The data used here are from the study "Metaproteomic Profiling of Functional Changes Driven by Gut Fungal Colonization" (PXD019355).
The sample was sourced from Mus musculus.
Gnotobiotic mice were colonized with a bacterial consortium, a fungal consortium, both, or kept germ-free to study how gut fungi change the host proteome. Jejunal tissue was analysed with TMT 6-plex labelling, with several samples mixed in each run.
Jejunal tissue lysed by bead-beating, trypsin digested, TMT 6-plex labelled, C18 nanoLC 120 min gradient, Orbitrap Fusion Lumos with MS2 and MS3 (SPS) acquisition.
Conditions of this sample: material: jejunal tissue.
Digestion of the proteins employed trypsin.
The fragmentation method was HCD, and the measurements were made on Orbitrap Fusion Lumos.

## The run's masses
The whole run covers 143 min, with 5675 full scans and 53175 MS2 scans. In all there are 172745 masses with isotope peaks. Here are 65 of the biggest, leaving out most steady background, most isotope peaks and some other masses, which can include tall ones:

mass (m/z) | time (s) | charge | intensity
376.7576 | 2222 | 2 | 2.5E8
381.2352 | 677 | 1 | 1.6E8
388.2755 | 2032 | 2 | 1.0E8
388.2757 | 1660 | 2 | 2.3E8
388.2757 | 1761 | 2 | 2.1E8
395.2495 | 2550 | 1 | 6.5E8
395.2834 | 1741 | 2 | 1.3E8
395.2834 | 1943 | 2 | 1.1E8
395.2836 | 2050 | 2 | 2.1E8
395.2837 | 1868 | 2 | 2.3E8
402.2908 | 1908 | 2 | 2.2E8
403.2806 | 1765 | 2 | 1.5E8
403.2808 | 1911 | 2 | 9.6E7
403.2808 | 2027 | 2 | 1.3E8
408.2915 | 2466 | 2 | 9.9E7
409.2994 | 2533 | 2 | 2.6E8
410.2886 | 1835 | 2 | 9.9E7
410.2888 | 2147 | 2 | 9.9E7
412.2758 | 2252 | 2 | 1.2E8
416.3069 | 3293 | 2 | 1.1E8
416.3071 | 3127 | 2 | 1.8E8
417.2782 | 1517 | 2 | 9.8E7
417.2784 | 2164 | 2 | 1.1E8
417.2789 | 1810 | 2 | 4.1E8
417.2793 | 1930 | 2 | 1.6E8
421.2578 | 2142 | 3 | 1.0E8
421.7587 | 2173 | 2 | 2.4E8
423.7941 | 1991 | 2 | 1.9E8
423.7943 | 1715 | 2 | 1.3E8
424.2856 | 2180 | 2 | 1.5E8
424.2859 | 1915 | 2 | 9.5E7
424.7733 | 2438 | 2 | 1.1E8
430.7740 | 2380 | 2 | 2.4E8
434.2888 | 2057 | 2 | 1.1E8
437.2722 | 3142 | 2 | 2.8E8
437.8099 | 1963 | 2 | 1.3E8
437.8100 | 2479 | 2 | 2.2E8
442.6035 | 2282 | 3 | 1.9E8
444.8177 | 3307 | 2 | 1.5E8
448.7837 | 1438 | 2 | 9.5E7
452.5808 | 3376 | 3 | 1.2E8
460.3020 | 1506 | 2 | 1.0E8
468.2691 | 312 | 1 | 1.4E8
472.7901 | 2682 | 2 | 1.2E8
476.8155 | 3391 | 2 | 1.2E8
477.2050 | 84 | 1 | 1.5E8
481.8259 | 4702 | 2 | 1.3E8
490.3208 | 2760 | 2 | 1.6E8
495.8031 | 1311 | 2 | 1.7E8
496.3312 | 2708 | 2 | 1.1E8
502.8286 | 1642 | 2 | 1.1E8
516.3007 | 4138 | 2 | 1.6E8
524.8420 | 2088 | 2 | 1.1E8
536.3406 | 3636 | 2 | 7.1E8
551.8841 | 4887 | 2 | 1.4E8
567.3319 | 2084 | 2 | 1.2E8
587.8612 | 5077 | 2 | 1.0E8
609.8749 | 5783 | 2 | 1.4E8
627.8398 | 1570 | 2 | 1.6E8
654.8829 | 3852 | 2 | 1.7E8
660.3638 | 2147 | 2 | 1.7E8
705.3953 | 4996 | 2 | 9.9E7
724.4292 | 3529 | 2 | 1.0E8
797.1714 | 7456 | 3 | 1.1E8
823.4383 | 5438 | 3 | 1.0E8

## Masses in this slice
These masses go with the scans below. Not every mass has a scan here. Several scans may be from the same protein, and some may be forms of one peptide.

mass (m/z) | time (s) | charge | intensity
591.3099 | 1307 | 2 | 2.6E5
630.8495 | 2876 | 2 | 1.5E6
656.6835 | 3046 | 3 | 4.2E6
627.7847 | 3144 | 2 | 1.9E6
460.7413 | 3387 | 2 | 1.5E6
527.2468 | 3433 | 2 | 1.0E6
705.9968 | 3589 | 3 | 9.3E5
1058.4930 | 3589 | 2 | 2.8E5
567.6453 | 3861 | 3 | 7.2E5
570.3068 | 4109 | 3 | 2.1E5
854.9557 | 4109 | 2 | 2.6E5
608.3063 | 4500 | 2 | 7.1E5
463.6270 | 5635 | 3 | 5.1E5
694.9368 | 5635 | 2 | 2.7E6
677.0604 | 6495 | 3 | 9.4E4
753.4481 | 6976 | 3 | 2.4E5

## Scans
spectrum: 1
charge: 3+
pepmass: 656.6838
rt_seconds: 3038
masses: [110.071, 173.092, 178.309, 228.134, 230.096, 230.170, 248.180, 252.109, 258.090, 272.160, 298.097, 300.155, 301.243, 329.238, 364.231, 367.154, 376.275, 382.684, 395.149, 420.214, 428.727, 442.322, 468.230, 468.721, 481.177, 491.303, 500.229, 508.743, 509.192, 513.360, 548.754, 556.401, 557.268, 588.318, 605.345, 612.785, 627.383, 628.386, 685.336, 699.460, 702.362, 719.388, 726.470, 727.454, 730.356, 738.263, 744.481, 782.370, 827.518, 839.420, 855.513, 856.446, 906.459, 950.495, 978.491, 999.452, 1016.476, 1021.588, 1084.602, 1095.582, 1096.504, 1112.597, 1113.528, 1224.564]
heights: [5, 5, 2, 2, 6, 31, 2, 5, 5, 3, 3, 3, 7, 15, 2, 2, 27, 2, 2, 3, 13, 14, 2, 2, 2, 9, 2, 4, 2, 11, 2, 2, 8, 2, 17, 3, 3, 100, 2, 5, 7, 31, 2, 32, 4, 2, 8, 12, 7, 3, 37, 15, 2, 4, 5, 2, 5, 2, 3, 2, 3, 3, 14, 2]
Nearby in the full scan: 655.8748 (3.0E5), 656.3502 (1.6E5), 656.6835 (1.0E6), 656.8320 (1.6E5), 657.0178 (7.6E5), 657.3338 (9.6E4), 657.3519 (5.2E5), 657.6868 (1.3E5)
Fragment matches: 628.386 (b4), 855.513 (b6), 727.454 (b5), 230.170 (cleaved tag), 719.388 (y4), 376.275 (y1), 605.345 (y3), 329.238 (b1), 856.446 (y5), 442.322 (b2), 1113.528 (y7), 428.727 (y5++), 513.360 (b3), 491.303 (y2), 557.268 (y7++), 827.518 (a6), 301.243 (a1), 702.362 (y4-NH3), 230.096 (PC[+57.0215]-CO internal), 699.460 (a5), 258.090 (PC[+57.0215] internal), 252.109 (HN internal), 110.071 (imm H), 1016.476 (y6), 508.743 (y6++), 1096.504 (y7-NH3), 1112.597 (b8), 839.420 (y5-NH3), 300.155 (LAD internal), 612.785 (y8-NH3++), 420.214 (y5-NH3++), 1084.602 (a8), 298.097 (C[+57.0215]H internal), 738.263 (PC[+57.0215]HNND internal), 509.192 (PC[+57.0215]HN internal), 548.754 (y7-NH3++), 588.318 (y3-NH3), 395.149 (PC[+57.0215]H internal), 999.452 (y6-NH3), 500.229 (y6-NH3++), 481.177 (HNND internal), 228.134 (VQ internal), 1224.564 (y8-NH3)
Proposed peptides:
  [+229.1629]-VLADVQPC[+57.0215]HNNDK[+229.1629] [99%]

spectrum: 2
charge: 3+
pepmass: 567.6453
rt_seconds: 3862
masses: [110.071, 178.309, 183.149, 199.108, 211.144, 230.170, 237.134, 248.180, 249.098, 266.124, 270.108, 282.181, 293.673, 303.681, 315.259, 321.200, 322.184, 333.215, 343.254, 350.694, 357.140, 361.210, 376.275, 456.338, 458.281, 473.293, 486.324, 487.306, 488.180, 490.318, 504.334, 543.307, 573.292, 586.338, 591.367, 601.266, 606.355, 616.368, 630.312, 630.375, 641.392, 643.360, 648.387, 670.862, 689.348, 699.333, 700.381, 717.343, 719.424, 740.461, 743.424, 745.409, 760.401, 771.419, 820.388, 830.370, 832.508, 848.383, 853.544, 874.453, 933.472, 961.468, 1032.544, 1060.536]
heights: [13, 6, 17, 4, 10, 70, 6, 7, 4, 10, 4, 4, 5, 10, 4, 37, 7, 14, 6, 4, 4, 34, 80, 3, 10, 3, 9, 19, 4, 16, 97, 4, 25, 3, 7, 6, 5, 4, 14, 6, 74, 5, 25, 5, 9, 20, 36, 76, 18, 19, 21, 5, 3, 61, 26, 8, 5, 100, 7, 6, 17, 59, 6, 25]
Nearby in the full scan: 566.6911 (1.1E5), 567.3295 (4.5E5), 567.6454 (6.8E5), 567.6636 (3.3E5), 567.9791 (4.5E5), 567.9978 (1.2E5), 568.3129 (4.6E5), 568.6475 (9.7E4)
Fragment matches: 848.383 (b6), 504.334 (y2), 376.275 (y1), 717.343 (b5), 641.392 (y3), 230.170 (cleaved tag), 961.468 (b7), 321.200 (y3++), 361.210 (b1), 820.388 (a6), 1060.536 (b8), 573.292 (b3), 699.333 (b5-H2O), 487.306 (y2-NH3), 740.461 (y4), 933.472 (a7), 333.215 (a1), 630.312 (b4), 110.071 (imm H), 266.124 (HQ internal), 689.348 (a5), 486.324 (y2-H2O), 830.370 (b6-H2O), 853.544 (y5), 237.134 (VH internal), 601.266 (PDGSML internal), 1032.544 (a8), 670.862 (y10++), 357.140 (PDGS internal), 488.180 (PDGSM internal), 270.108 (PDG internal)
Proposed peptides:
  [+229.1629]-MPDGSMLVHQK[+229.1629] [99%]
Likely also present: [+229.1629]-LDQGGAPLAGTNK[+229.1629] [z=3] - 458.281 (b2), 490.318 (y2), 586.338 (b3), 591.367 (y3), 643.360 (b4), 648.387 (y4), 700.381 (b5), 719.424 (y5), 771.419 (b6), 832.508 (y6)

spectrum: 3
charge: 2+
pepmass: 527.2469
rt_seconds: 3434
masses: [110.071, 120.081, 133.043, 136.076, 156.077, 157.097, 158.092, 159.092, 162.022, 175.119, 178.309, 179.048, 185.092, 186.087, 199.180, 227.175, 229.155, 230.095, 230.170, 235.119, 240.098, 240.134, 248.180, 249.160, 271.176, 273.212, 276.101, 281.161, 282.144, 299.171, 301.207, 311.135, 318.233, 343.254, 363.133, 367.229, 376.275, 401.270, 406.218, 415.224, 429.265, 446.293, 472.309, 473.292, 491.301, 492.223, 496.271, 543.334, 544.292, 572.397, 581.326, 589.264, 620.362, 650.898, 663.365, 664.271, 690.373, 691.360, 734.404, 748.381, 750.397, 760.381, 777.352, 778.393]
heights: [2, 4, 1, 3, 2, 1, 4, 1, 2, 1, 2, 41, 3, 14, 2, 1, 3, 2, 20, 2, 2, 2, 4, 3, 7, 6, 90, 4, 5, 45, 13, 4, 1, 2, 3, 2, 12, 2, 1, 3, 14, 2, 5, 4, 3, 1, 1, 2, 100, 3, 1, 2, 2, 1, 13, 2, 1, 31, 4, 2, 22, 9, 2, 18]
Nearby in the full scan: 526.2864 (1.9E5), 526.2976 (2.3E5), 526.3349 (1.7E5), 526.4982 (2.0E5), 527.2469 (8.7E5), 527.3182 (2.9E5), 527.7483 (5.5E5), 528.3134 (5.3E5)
Fragment matches: 544.292 (b3), 276.101 (y2), 179.048 (y1), 691.360 (b4), 750.397 (a5), 230.170 (cleaved tag), 778.393 (b5), 429.265 (b2), 663.365 (a4), 301.207 (b1), 760.381 (b5-H2O), 273.212 (a1), 120.081 (imm F), 363.133 (y3), 185.092 (SP internal), 401.270 (a2), 133.043 (imm C(cam)), 157.097 (SP-CO internal)
Proposed peptides:
  [+229.1629]-AQDFSPC[+57.0215] [98%]

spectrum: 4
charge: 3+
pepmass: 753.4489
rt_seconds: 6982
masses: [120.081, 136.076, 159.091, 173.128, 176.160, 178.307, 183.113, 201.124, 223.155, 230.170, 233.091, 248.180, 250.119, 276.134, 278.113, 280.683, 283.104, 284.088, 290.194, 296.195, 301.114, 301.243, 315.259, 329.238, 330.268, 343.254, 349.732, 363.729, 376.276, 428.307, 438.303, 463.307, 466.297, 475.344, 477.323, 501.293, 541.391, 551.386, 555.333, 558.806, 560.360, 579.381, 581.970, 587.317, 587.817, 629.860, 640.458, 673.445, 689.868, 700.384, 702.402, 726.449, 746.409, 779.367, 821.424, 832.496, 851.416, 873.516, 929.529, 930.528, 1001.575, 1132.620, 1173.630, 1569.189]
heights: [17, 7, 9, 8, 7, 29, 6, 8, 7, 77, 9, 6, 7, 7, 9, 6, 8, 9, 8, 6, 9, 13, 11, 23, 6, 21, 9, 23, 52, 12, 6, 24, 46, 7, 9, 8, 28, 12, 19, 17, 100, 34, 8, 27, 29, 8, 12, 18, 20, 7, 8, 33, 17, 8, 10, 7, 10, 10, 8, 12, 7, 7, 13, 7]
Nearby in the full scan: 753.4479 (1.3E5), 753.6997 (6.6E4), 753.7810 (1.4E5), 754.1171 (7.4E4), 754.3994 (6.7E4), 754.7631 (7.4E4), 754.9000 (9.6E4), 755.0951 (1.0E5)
Fragment matches: 560.360 (y3), 230.170 (cleaved tag), 376.276 (y1), 466.297 (b2), 579.381 (b3), 726.449 (b4), 587.817 (b8++ M+1), 587.317 (b8++), 463.307 (y2), 329.238 (b1), 363.729 (b4++), 673.445 (y4), 120.081 (imm F), 558.806 (b7++), 1173.630 (b8), 301.243 (a1), 551.386 (a3), 873.516 (b5), 301.114 (QDG internal), 173.128 (VT-CO internal), 201.124 (VT internal), 290.194 (b3++), 501.293 (b6++), 1001.575 (b6), 276.134 (FQ internal), 223.155 (y2-H2O++), 438.303 (a2), 183.113 (VT-H2O internal), 280.683 (y3++)
Proposed peptides:
  [+229.1629]-VHIFFQDGLVTVIPSK[+229.1629] [99%]
Likely also present: [+229.1629]-LPDFINPVHYDLEVK[+229.1629] [z=3] - 475.344 (y2), 555.333 (b3), 702.402 (b4), 832.496 (y5), 929.529 (b6), 1132.620 (y7)

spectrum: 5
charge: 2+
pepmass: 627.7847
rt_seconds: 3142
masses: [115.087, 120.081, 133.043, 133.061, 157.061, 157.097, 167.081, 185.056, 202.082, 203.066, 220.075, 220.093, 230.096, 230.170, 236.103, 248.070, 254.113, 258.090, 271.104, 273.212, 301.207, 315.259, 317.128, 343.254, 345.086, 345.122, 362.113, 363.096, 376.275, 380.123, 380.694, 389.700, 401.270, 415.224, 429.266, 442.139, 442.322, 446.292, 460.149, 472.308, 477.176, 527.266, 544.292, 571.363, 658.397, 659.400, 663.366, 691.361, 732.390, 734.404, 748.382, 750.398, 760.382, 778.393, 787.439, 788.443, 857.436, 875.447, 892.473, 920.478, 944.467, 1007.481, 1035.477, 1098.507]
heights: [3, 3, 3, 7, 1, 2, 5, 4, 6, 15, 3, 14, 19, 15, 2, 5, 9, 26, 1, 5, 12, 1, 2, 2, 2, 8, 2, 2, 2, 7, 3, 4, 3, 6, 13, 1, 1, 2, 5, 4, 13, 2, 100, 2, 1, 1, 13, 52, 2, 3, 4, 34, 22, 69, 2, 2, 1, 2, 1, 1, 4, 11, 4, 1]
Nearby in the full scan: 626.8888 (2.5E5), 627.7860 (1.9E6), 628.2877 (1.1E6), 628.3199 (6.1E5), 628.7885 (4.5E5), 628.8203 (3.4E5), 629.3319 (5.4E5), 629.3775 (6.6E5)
Against scan 3, this peptide measures about 201.08 Da heavier. The peaks in common include that scan's b1, b2, b3, b4 and b5. Shifted by that mass: that scan's y1 to 380.123 (y3 here), y2 to 477.176 (y4 here).
Fragment matches: 544.292 (b3), 778.393 (b5), 691.361 (b4), 750.398 (a5), 258.090 (PC[+57.0215] internal), 760.382 (b5-H2O), 230.096 (PC[+57.0215]-CO internal), 230.170 (cleaved tag), 203.066 (y2-NH3), 220.093 (y2), 429.266 (b2), 663.366 (a4), 477.176 (y4), 301.207 (b1), 1007.481 (a7), 345.122 (SPC[+57.0215] internal), 380.123 (y3), 133.061 (y1), 202.082 (y2-H2O), 248.070 (C[+57.0215]S internal), 460.149 (y4-NH3), 273.212 (a1), 1035.477 (b7), 133.043 (imm C(cam)), 220.075 (C[+57.0215]S-CO internal), 120.081 (imm F), 401.270 (a2), 362.113 (y3-H2O), 363.096 (y3-NH3), 527.266 (b3-NH3), 875.447 (b6), 857.436 (b6-H2O)
Proposed peptides:
  [+229.1629]-AQDFSPC[+57.0215]SN [99%]

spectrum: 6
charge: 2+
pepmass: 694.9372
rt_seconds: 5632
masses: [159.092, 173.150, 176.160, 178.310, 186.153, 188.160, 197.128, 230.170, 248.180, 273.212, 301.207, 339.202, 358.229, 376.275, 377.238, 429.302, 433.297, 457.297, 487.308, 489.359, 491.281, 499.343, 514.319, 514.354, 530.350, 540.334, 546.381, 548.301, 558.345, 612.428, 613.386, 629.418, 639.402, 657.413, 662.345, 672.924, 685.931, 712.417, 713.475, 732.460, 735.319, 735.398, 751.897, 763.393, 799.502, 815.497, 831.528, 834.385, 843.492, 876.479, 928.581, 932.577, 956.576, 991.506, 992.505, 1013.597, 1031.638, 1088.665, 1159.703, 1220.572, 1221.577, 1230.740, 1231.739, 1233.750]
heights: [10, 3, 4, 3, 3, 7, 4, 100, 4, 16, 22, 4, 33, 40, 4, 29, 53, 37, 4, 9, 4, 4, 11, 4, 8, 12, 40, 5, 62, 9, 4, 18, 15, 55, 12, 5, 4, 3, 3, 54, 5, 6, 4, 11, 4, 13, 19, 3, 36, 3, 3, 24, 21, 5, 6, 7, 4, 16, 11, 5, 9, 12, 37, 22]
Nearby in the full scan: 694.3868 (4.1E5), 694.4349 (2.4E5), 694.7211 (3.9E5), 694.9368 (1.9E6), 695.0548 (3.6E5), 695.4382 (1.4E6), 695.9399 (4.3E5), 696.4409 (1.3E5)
Fragment matches: 230.170 (cleaved tag), 558.345 (b4), 657.413 (b5), 732.460 (y4), 433.297 (y2), 546.381 (y3), 376.275 (y1), 457.297 (b3), 843.492 (b6), 358.229 (b2), 429.302 (a3), 932.577 (y6), 301.207 (b1), 956.576 (b7), 831.528 (y5), 629.418 (a5), 273.212 (a1), 1088.665 (y8), 639.402 (b5-H2O), 815.497 (a6), 540.334 (b4-H2O), 159.092 (imm W), 530.350 (a4), 1013.597 (b8), 1031.638 (y7), 685.931 (precursor-H2O++), 928.581 (a7)
Proposed peptides:
  [+229.1629]-AGVTVWLGK[+229.1629] [99%]

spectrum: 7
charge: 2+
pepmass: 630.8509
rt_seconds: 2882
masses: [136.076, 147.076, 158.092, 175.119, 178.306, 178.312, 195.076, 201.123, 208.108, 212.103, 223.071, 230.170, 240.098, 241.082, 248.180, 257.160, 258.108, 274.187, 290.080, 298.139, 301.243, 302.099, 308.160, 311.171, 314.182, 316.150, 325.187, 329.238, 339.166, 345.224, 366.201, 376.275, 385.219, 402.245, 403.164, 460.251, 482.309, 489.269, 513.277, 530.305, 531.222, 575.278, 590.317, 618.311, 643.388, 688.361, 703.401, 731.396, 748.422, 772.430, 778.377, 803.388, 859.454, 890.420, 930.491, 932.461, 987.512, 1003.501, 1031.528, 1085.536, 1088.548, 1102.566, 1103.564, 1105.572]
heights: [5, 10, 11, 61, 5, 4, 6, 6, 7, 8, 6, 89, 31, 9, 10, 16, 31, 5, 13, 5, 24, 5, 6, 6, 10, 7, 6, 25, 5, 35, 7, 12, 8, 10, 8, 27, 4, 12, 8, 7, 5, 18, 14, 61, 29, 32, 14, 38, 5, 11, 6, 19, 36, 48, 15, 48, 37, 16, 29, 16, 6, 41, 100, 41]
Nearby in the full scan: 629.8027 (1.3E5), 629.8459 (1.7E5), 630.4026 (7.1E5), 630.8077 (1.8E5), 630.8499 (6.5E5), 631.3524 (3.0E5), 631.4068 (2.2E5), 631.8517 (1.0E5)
Fragment matches: 230.170 (cleaved tag), 175.119 (y1), 618.311 (b3), 932.461 (y8), 731.396 (b4), 987.512 (b7), 859.454 (b5), 643.388 (y6), 329.238 (b1), 301.243 (a1), 257.160 (y2-NH3), 930.491 (b6), 703.401 (a4), 590.317 (a3), 489.269 (b2), 772.430 (y7), 158.092 (y1-NH3), 402.245 (y4), 314.182 (y3-NH3), 513.277 (y5-NH3), 403.164 (C[+57.0215]EI internal), 385.219 (y4-NH3), 530.305 (y5), 531.222 (C[+57.0215]EIQ internal), 274.187 (y2)
Proposed peptides:
  [+229.1629]-VC[+57.0215]EIQAGVR [99%]

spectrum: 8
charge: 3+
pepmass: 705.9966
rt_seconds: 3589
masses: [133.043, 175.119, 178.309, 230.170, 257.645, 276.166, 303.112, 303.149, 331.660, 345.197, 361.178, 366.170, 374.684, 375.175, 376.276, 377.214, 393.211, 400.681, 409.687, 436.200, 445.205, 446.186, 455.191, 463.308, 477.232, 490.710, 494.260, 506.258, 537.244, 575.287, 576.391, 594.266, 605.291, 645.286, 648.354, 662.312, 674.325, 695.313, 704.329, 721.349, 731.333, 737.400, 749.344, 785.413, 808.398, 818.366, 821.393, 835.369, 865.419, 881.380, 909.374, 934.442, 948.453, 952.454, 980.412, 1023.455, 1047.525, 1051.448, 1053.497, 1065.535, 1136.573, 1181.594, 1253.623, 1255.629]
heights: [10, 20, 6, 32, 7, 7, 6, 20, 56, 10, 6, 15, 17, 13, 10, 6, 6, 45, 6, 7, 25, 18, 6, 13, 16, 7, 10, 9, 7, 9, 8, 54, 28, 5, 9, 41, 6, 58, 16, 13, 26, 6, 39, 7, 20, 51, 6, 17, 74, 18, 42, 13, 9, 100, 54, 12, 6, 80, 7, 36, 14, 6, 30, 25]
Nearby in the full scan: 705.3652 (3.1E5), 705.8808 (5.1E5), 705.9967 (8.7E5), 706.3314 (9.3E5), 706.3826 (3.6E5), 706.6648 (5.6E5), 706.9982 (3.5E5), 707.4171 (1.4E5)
Fragment matches: 952.454 (y9), 1051.448 (b8), 865.419 (y8), 695.313 (y6), 980.412 (b7), 594.266 (y5), 909.374 (b6), 662.312 (b4), 749.344 (b5), 1065.535 (y10), 230.170 (cleaved tag), 605.291 (b3), 731.333 (b5-H2O), 175.119 (y1), 808.398 (y7), 881.380 (a6), 477.232 (b2), 1136.573 (y11), 721.349 (a5), 934.442 (y9-H2O), 1023.455 (a8), 133.043 (imm C(cam)), 276.166 (y2), 537.244 (y4), 377.214 (y3), 303.112 (C[+57.0215]AA internal), 1047.525 (y10-H2O), 645.286 (b4-NH3)
Proposed peptides:
  [+229.1629]-SC[+57.0215]QGSC[+57.0215]AALSGLTGC[+57.0215]TTR [99%]

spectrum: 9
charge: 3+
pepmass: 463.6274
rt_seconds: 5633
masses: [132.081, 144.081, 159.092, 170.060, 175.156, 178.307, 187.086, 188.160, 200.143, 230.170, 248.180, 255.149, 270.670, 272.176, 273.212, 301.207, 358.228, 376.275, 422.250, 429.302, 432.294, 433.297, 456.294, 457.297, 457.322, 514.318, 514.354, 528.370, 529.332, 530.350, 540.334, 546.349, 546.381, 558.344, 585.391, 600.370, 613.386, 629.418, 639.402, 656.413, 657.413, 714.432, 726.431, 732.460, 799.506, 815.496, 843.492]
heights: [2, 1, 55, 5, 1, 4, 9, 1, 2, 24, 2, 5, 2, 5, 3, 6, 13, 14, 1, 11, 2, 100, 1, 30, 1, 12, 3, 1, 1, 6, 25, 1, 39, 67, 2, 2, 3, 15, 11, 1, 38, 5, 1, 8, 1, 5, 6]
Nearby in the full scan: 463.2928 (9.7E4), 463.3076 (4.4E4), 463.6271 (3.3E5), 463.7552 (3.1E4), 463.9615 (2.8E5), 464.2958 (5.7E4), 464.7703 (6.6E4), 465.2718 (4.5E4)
Same neutral mass as scan 6, at another charge and at about the same time. The peaks in common include that scan's b3, b4, b5, b6, y1, y2, y3 and y4.
Fragment matches: 433.297 (y2), 558.344 (b4), 159.092 (imm W), 546.381 (y3), 657.413 (b5), 457.297 (b3), 540.334 (b4-H2O), 230.170 (cleaved tag), 629.418 (a5), 376.275 (y1), 358.228 (b2), 639.402 (b5-H2O), 429.302 (a3), 732.460 (y4), 301.207 (b1), 843.492 (b6), 530.350 (a4), 815.496 (a6), 273.212 (a1), 528.370 (y3-H2O)
Proposed peptides:
  [+229.1629]-AGVTVWLGK[+229.1629] [99%]

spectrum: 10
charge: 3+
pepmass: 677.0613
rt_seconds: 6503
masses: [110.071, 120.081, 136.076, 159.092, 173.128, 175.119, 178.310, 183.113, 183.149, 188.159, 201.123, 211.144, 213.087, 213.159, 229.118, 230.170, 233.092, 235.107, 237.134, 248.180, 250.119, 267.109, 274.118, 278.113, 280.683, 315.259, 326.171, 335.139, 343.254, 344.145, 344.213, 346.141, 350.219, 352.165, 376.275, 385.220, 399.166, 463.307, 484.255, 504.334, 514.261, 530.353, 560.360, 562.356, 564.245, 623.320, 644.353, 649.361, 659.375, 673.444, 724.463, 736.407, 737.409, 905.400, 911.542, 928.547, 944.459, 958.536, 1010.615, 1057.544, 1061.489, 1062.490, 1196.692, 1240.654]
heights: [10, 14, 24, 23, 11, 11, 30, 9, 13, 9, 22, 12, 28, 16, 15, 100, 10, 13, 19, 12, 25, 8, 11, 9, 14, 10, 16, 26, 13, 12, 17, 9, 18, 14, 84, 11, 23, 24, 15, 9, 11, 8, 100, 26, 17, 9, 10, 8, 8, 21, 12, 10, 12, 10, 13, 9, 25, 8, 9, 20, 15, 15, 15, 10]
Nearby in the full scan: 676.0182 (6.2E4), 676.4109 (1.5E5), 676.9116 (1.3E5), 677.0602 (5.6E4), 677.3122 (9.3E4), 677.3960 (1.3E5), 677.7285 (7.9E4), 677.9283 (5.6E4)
Compared with scan 4, this peptide measures about 229.16 Da lighter. Recurring here: that scan's y1, y2, y3, y3++ and y4. Moved by the same mass: scan 4's b2 to 237.134, b3 to 350.219, b5 to 644.353, b8 to 944.459.
Fragment matches: 560.360 (y3), 230.170 (cleaved tag), 376.275 (y1), 944.459 (b8), 463.307 (y2), 673.444 (y4), 1057.544 (b9), 237.134 (b2), 350.219 (b3), 120.081 (imm F), 280.683 (y3++), 644.353 (b5), 110.071 (imm H)
Proposed peptides:
  VHIFFQDGLVTVIPSK[+229.1629] [99%]

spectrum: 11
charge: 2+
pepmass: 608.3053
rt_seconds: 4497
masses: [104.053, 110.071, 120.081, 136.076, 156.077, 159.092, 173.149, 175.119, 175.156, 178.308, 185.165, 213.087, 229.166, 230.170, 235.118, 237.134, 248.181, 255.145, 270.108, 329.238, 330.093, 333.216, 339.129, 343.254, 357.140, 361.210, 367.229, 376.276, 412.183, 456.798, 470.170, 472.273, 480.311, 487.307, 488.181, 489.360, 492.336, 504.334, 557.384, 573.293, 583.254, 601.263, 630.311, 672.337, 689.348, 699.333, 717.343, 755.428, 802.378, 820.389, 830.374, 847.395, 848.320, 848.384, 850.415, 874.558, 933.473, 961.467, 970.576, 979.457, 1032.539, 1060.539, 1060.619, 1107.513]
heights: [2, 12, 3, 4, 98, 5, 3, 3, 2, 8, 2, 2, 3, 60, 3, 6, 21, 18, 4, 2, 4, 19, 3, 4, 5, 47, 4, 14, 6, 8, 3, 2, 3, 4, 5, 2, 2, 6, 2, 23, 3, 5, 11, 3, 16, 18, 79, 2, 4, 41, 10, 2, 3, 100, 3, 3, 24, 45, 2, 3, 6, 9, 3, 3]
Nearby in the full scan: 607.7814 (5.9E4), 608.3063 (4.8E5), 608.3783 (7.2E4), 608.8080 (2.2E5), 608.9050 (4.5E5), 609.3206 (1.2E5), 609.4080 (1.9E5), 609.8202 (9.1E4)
Relative to scan 2, this peptide measures about 485.32 Da lighter. The peaks in common include scan 2's b1, b3, b4, b5, b6, b7 and b8. Shifted by that mass: that scan's y3 to 156.077 (y1 here), y4 to 255.145 (y2 here).
Fragment matches: 848.384 (b6), 156.077 (y1), 717.343 (b5), 230.170 (cleaved tag), 361.210 (b1), 961.467 (b7), 820.389 (a6), 933.473 (a7), 573.293 (b3), 333.216 (a1), 255.145 (y2), 699.333 (b5-H2O), 689.348 (a5), 110.071 (imm H), 630.311 (b4), 830.374 (b6-H2O), 1060.539 (b8), 1032.539 (a8), 237.134 (y2-H2O), 601.263 (PDGSML internal), 488.181 (PDGSM internal), 357.140 (PDGS internal), 270.108 (PDG internal), 213.087 (PD internal), 104.053 (imm M)
Proposed peptides:
  [+229.1629]-MPDGSMLVH [99%]

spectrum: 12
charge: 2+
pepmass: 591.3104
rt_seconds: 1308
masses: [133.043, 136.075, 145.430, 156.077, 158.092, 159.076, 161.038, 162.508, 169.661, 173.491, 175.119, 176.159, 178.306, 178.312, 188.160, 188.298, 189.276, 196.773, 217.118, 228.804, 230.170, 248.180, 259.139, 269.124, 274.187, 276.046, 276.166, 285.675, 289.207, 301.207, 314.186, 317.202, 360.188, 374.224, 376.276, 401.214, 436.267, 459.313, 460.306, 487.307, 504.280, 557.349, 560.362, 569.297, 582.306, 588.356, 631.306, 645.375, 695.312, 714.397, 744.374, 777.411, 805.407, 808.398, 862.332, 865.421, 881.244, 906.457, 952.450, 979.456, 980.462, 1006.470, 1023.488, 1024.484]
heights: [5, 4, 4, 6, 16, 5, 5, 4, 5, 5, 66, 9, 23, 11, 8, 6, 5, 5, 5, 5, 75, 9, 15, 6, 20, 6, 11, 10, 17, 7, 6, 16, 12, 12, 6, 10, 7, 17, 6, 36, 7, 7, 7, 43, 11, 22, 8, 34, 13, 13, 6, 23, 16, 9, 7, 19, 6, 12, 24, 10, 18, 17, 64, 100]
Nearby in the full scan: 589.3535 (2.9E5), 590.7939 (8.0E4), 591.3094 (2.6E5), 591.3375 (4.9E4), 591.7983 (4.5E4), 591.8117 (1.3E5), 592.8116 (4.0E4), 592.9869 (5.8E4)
Relative to scan 8, the neutral mass is about 934.36 Da lighter. Recurring here: that scan's y1, y2, y6, y7 and y8.
Fragment matches: 230.170 (cleaved tag), 175.119 (y1), 487.307 (b3), 645.375 (b5), 777.411 (a6), 588.356 (b4), 865.421 (y8), 289.207 (a1), 459.313 (a3), 805.407 (b6), 158.092 (y1-NH3), 317.202 (b1), 259.139 (y2-NH3), 695.312 (y6), 360.188 (y3-NH3), 906.457 (b7), 374.224 (b2), 582.306 (precursor-H2O++), 276.166 (y2), 808.398 (y7), 560.362 (a4), 269.124 (y4++), 133.043 (imm C(cam))
Proposed peptides:
  [+229.1629]-SGLTGC[+57.0215]TTR [99%]

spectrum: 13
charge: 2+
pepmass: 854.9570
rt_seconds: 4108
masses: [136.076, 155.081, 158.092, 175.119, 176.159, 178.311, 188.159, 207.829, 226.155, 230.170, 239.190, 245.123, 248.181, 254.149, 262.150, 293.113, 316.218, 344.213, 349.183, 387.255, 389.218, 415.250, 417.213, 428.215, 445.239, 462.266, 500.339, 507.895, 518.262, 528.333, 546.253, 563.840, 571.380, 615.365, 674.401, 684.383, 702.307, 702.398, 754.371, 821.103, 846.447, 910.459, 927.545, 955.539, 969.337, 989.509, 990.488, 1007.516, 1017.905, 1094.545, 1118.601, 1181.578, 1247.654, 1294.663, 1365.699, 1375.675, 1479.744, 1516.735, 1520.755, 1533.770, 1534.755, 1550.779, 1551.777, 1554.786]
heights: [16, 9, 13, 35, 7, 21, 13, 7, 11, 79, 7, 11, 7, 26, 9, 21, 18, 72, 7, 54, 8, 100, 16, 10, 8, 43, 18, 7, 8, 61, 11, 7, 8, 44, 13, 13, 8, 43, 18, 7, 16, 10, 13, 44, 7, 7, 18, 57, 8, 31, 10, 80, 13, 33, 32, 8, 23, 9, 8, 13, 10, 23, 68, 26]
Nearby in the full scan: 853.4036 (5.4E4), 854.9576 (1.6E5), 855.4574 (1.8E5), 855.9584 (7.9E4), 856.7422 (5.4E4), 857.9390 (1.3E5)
Fragment matches: 415.250 (b2), 1181.578 (y11), 230.170 (cleaved tag), 344.213 (b1), 528.333 (b3), 1007.516 (y9), 387.255 (a2), 615.365 (b4), 955.539 (b8), 702.398 (b5), 462.266 (y4), 175.119 (y1), 1294.663 (y12), 1365.699 (y13), 1094.545 (y10), 254.149 (PGV internal), 293.113 (YE internal), 500.339 (a3), 754.371 (y6), 316.218 (a1), 990.488 (y9-NH3), 846.447 (precursor-NH3++), 417.213 (PGVY internal), 136.076 (imm Y), 158.092 (y1-NH3), 1247.654 (b10), 927.545 (a8), 684.383 (b5-H2O), 674.401 (a5), 546.253 (PGVYE internal), 245.123 (y2-NH3), 910.459 (y8), 1118.601 (b9), 155.081 (PG internal), 262.150 (y2), 445.239 (y4-NH3), 349.183 (y3), 989.509 (y9-H2O)
Proposed peptides:
  [+229.1629]-NAISSPGVYELSSR [99%]

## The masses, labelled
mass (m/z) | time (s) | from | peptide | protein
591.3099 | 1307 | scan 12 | [+229.1629]-SGLTGC[+57.0215]TTR | Fcgbp
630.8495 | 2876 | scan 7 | [+229.1629]-VC[+57.0215]EIQAGVR | Fcgbp
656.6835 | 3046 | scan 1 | [+229.1629]-VLADVQPC[+57.0215]HNNDK[+229.1629] | Fcgbp
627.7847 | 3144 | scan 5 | [+229.1629]-AQDFSPC[+57.0215]SN | Fcgbp
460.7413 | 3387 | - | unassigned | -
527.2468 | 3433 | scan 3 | [+229.1629]-AQDFSPC[+57.0215] | Fcgbp
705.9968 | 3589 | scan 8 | [+229.1629]-SC[+57.0215]QGSC[+57.0215]AALSGLTGC[+57.0215]TTR | Fcgbp
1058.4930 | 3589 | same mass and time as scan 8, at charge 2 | [+229.1629]-SC[+57.0215]QGSC[+57.0215]AALSGLTGC[+57.0215]TTR | Fcgbp
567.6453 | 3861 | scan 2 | [+229.1629]-MPDGSMLVHQK[+229.1629] | Fcgbp
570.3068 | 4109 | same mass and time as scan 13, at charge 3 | [+229.1629]-NAISSPGVYELSSR | Fcgbp
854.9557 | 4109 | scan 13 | [+229.1629]-NAISSPGVYELSSR | Fcgbp
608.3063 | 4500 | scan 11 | [+229.1629]-MPDGSMLVH | Fcgbp
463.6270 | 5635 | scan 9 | [+229.1629]-AGVTVWLGK[+229.1629] | Fcgbp
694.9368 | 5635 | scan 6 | [+229.1629]-AGVTVWLGK[+229.1629] | Fcgbp
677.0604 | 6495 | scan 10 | VHIFFQDGLVTVIPSK[+229.1629] | Fcgbp
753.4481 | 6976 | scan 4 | [+229.1629]-VHIFFQDGLVTVIPSK[+229.1629] | Fcgbp

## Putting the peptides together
- Scans 1, 2, 3, 4, 5, 6, 7, 8, 9, 10, 11, 12 and 13: 11 peptides of Mucin-2 (Fcgbp, E9Q9C6). These scans cover residues 2311-2328, 2396-2404, 2429-2442, 2455-2467, 2472-2487, 2511-2530 and 2575-2583 of its 2583 residues.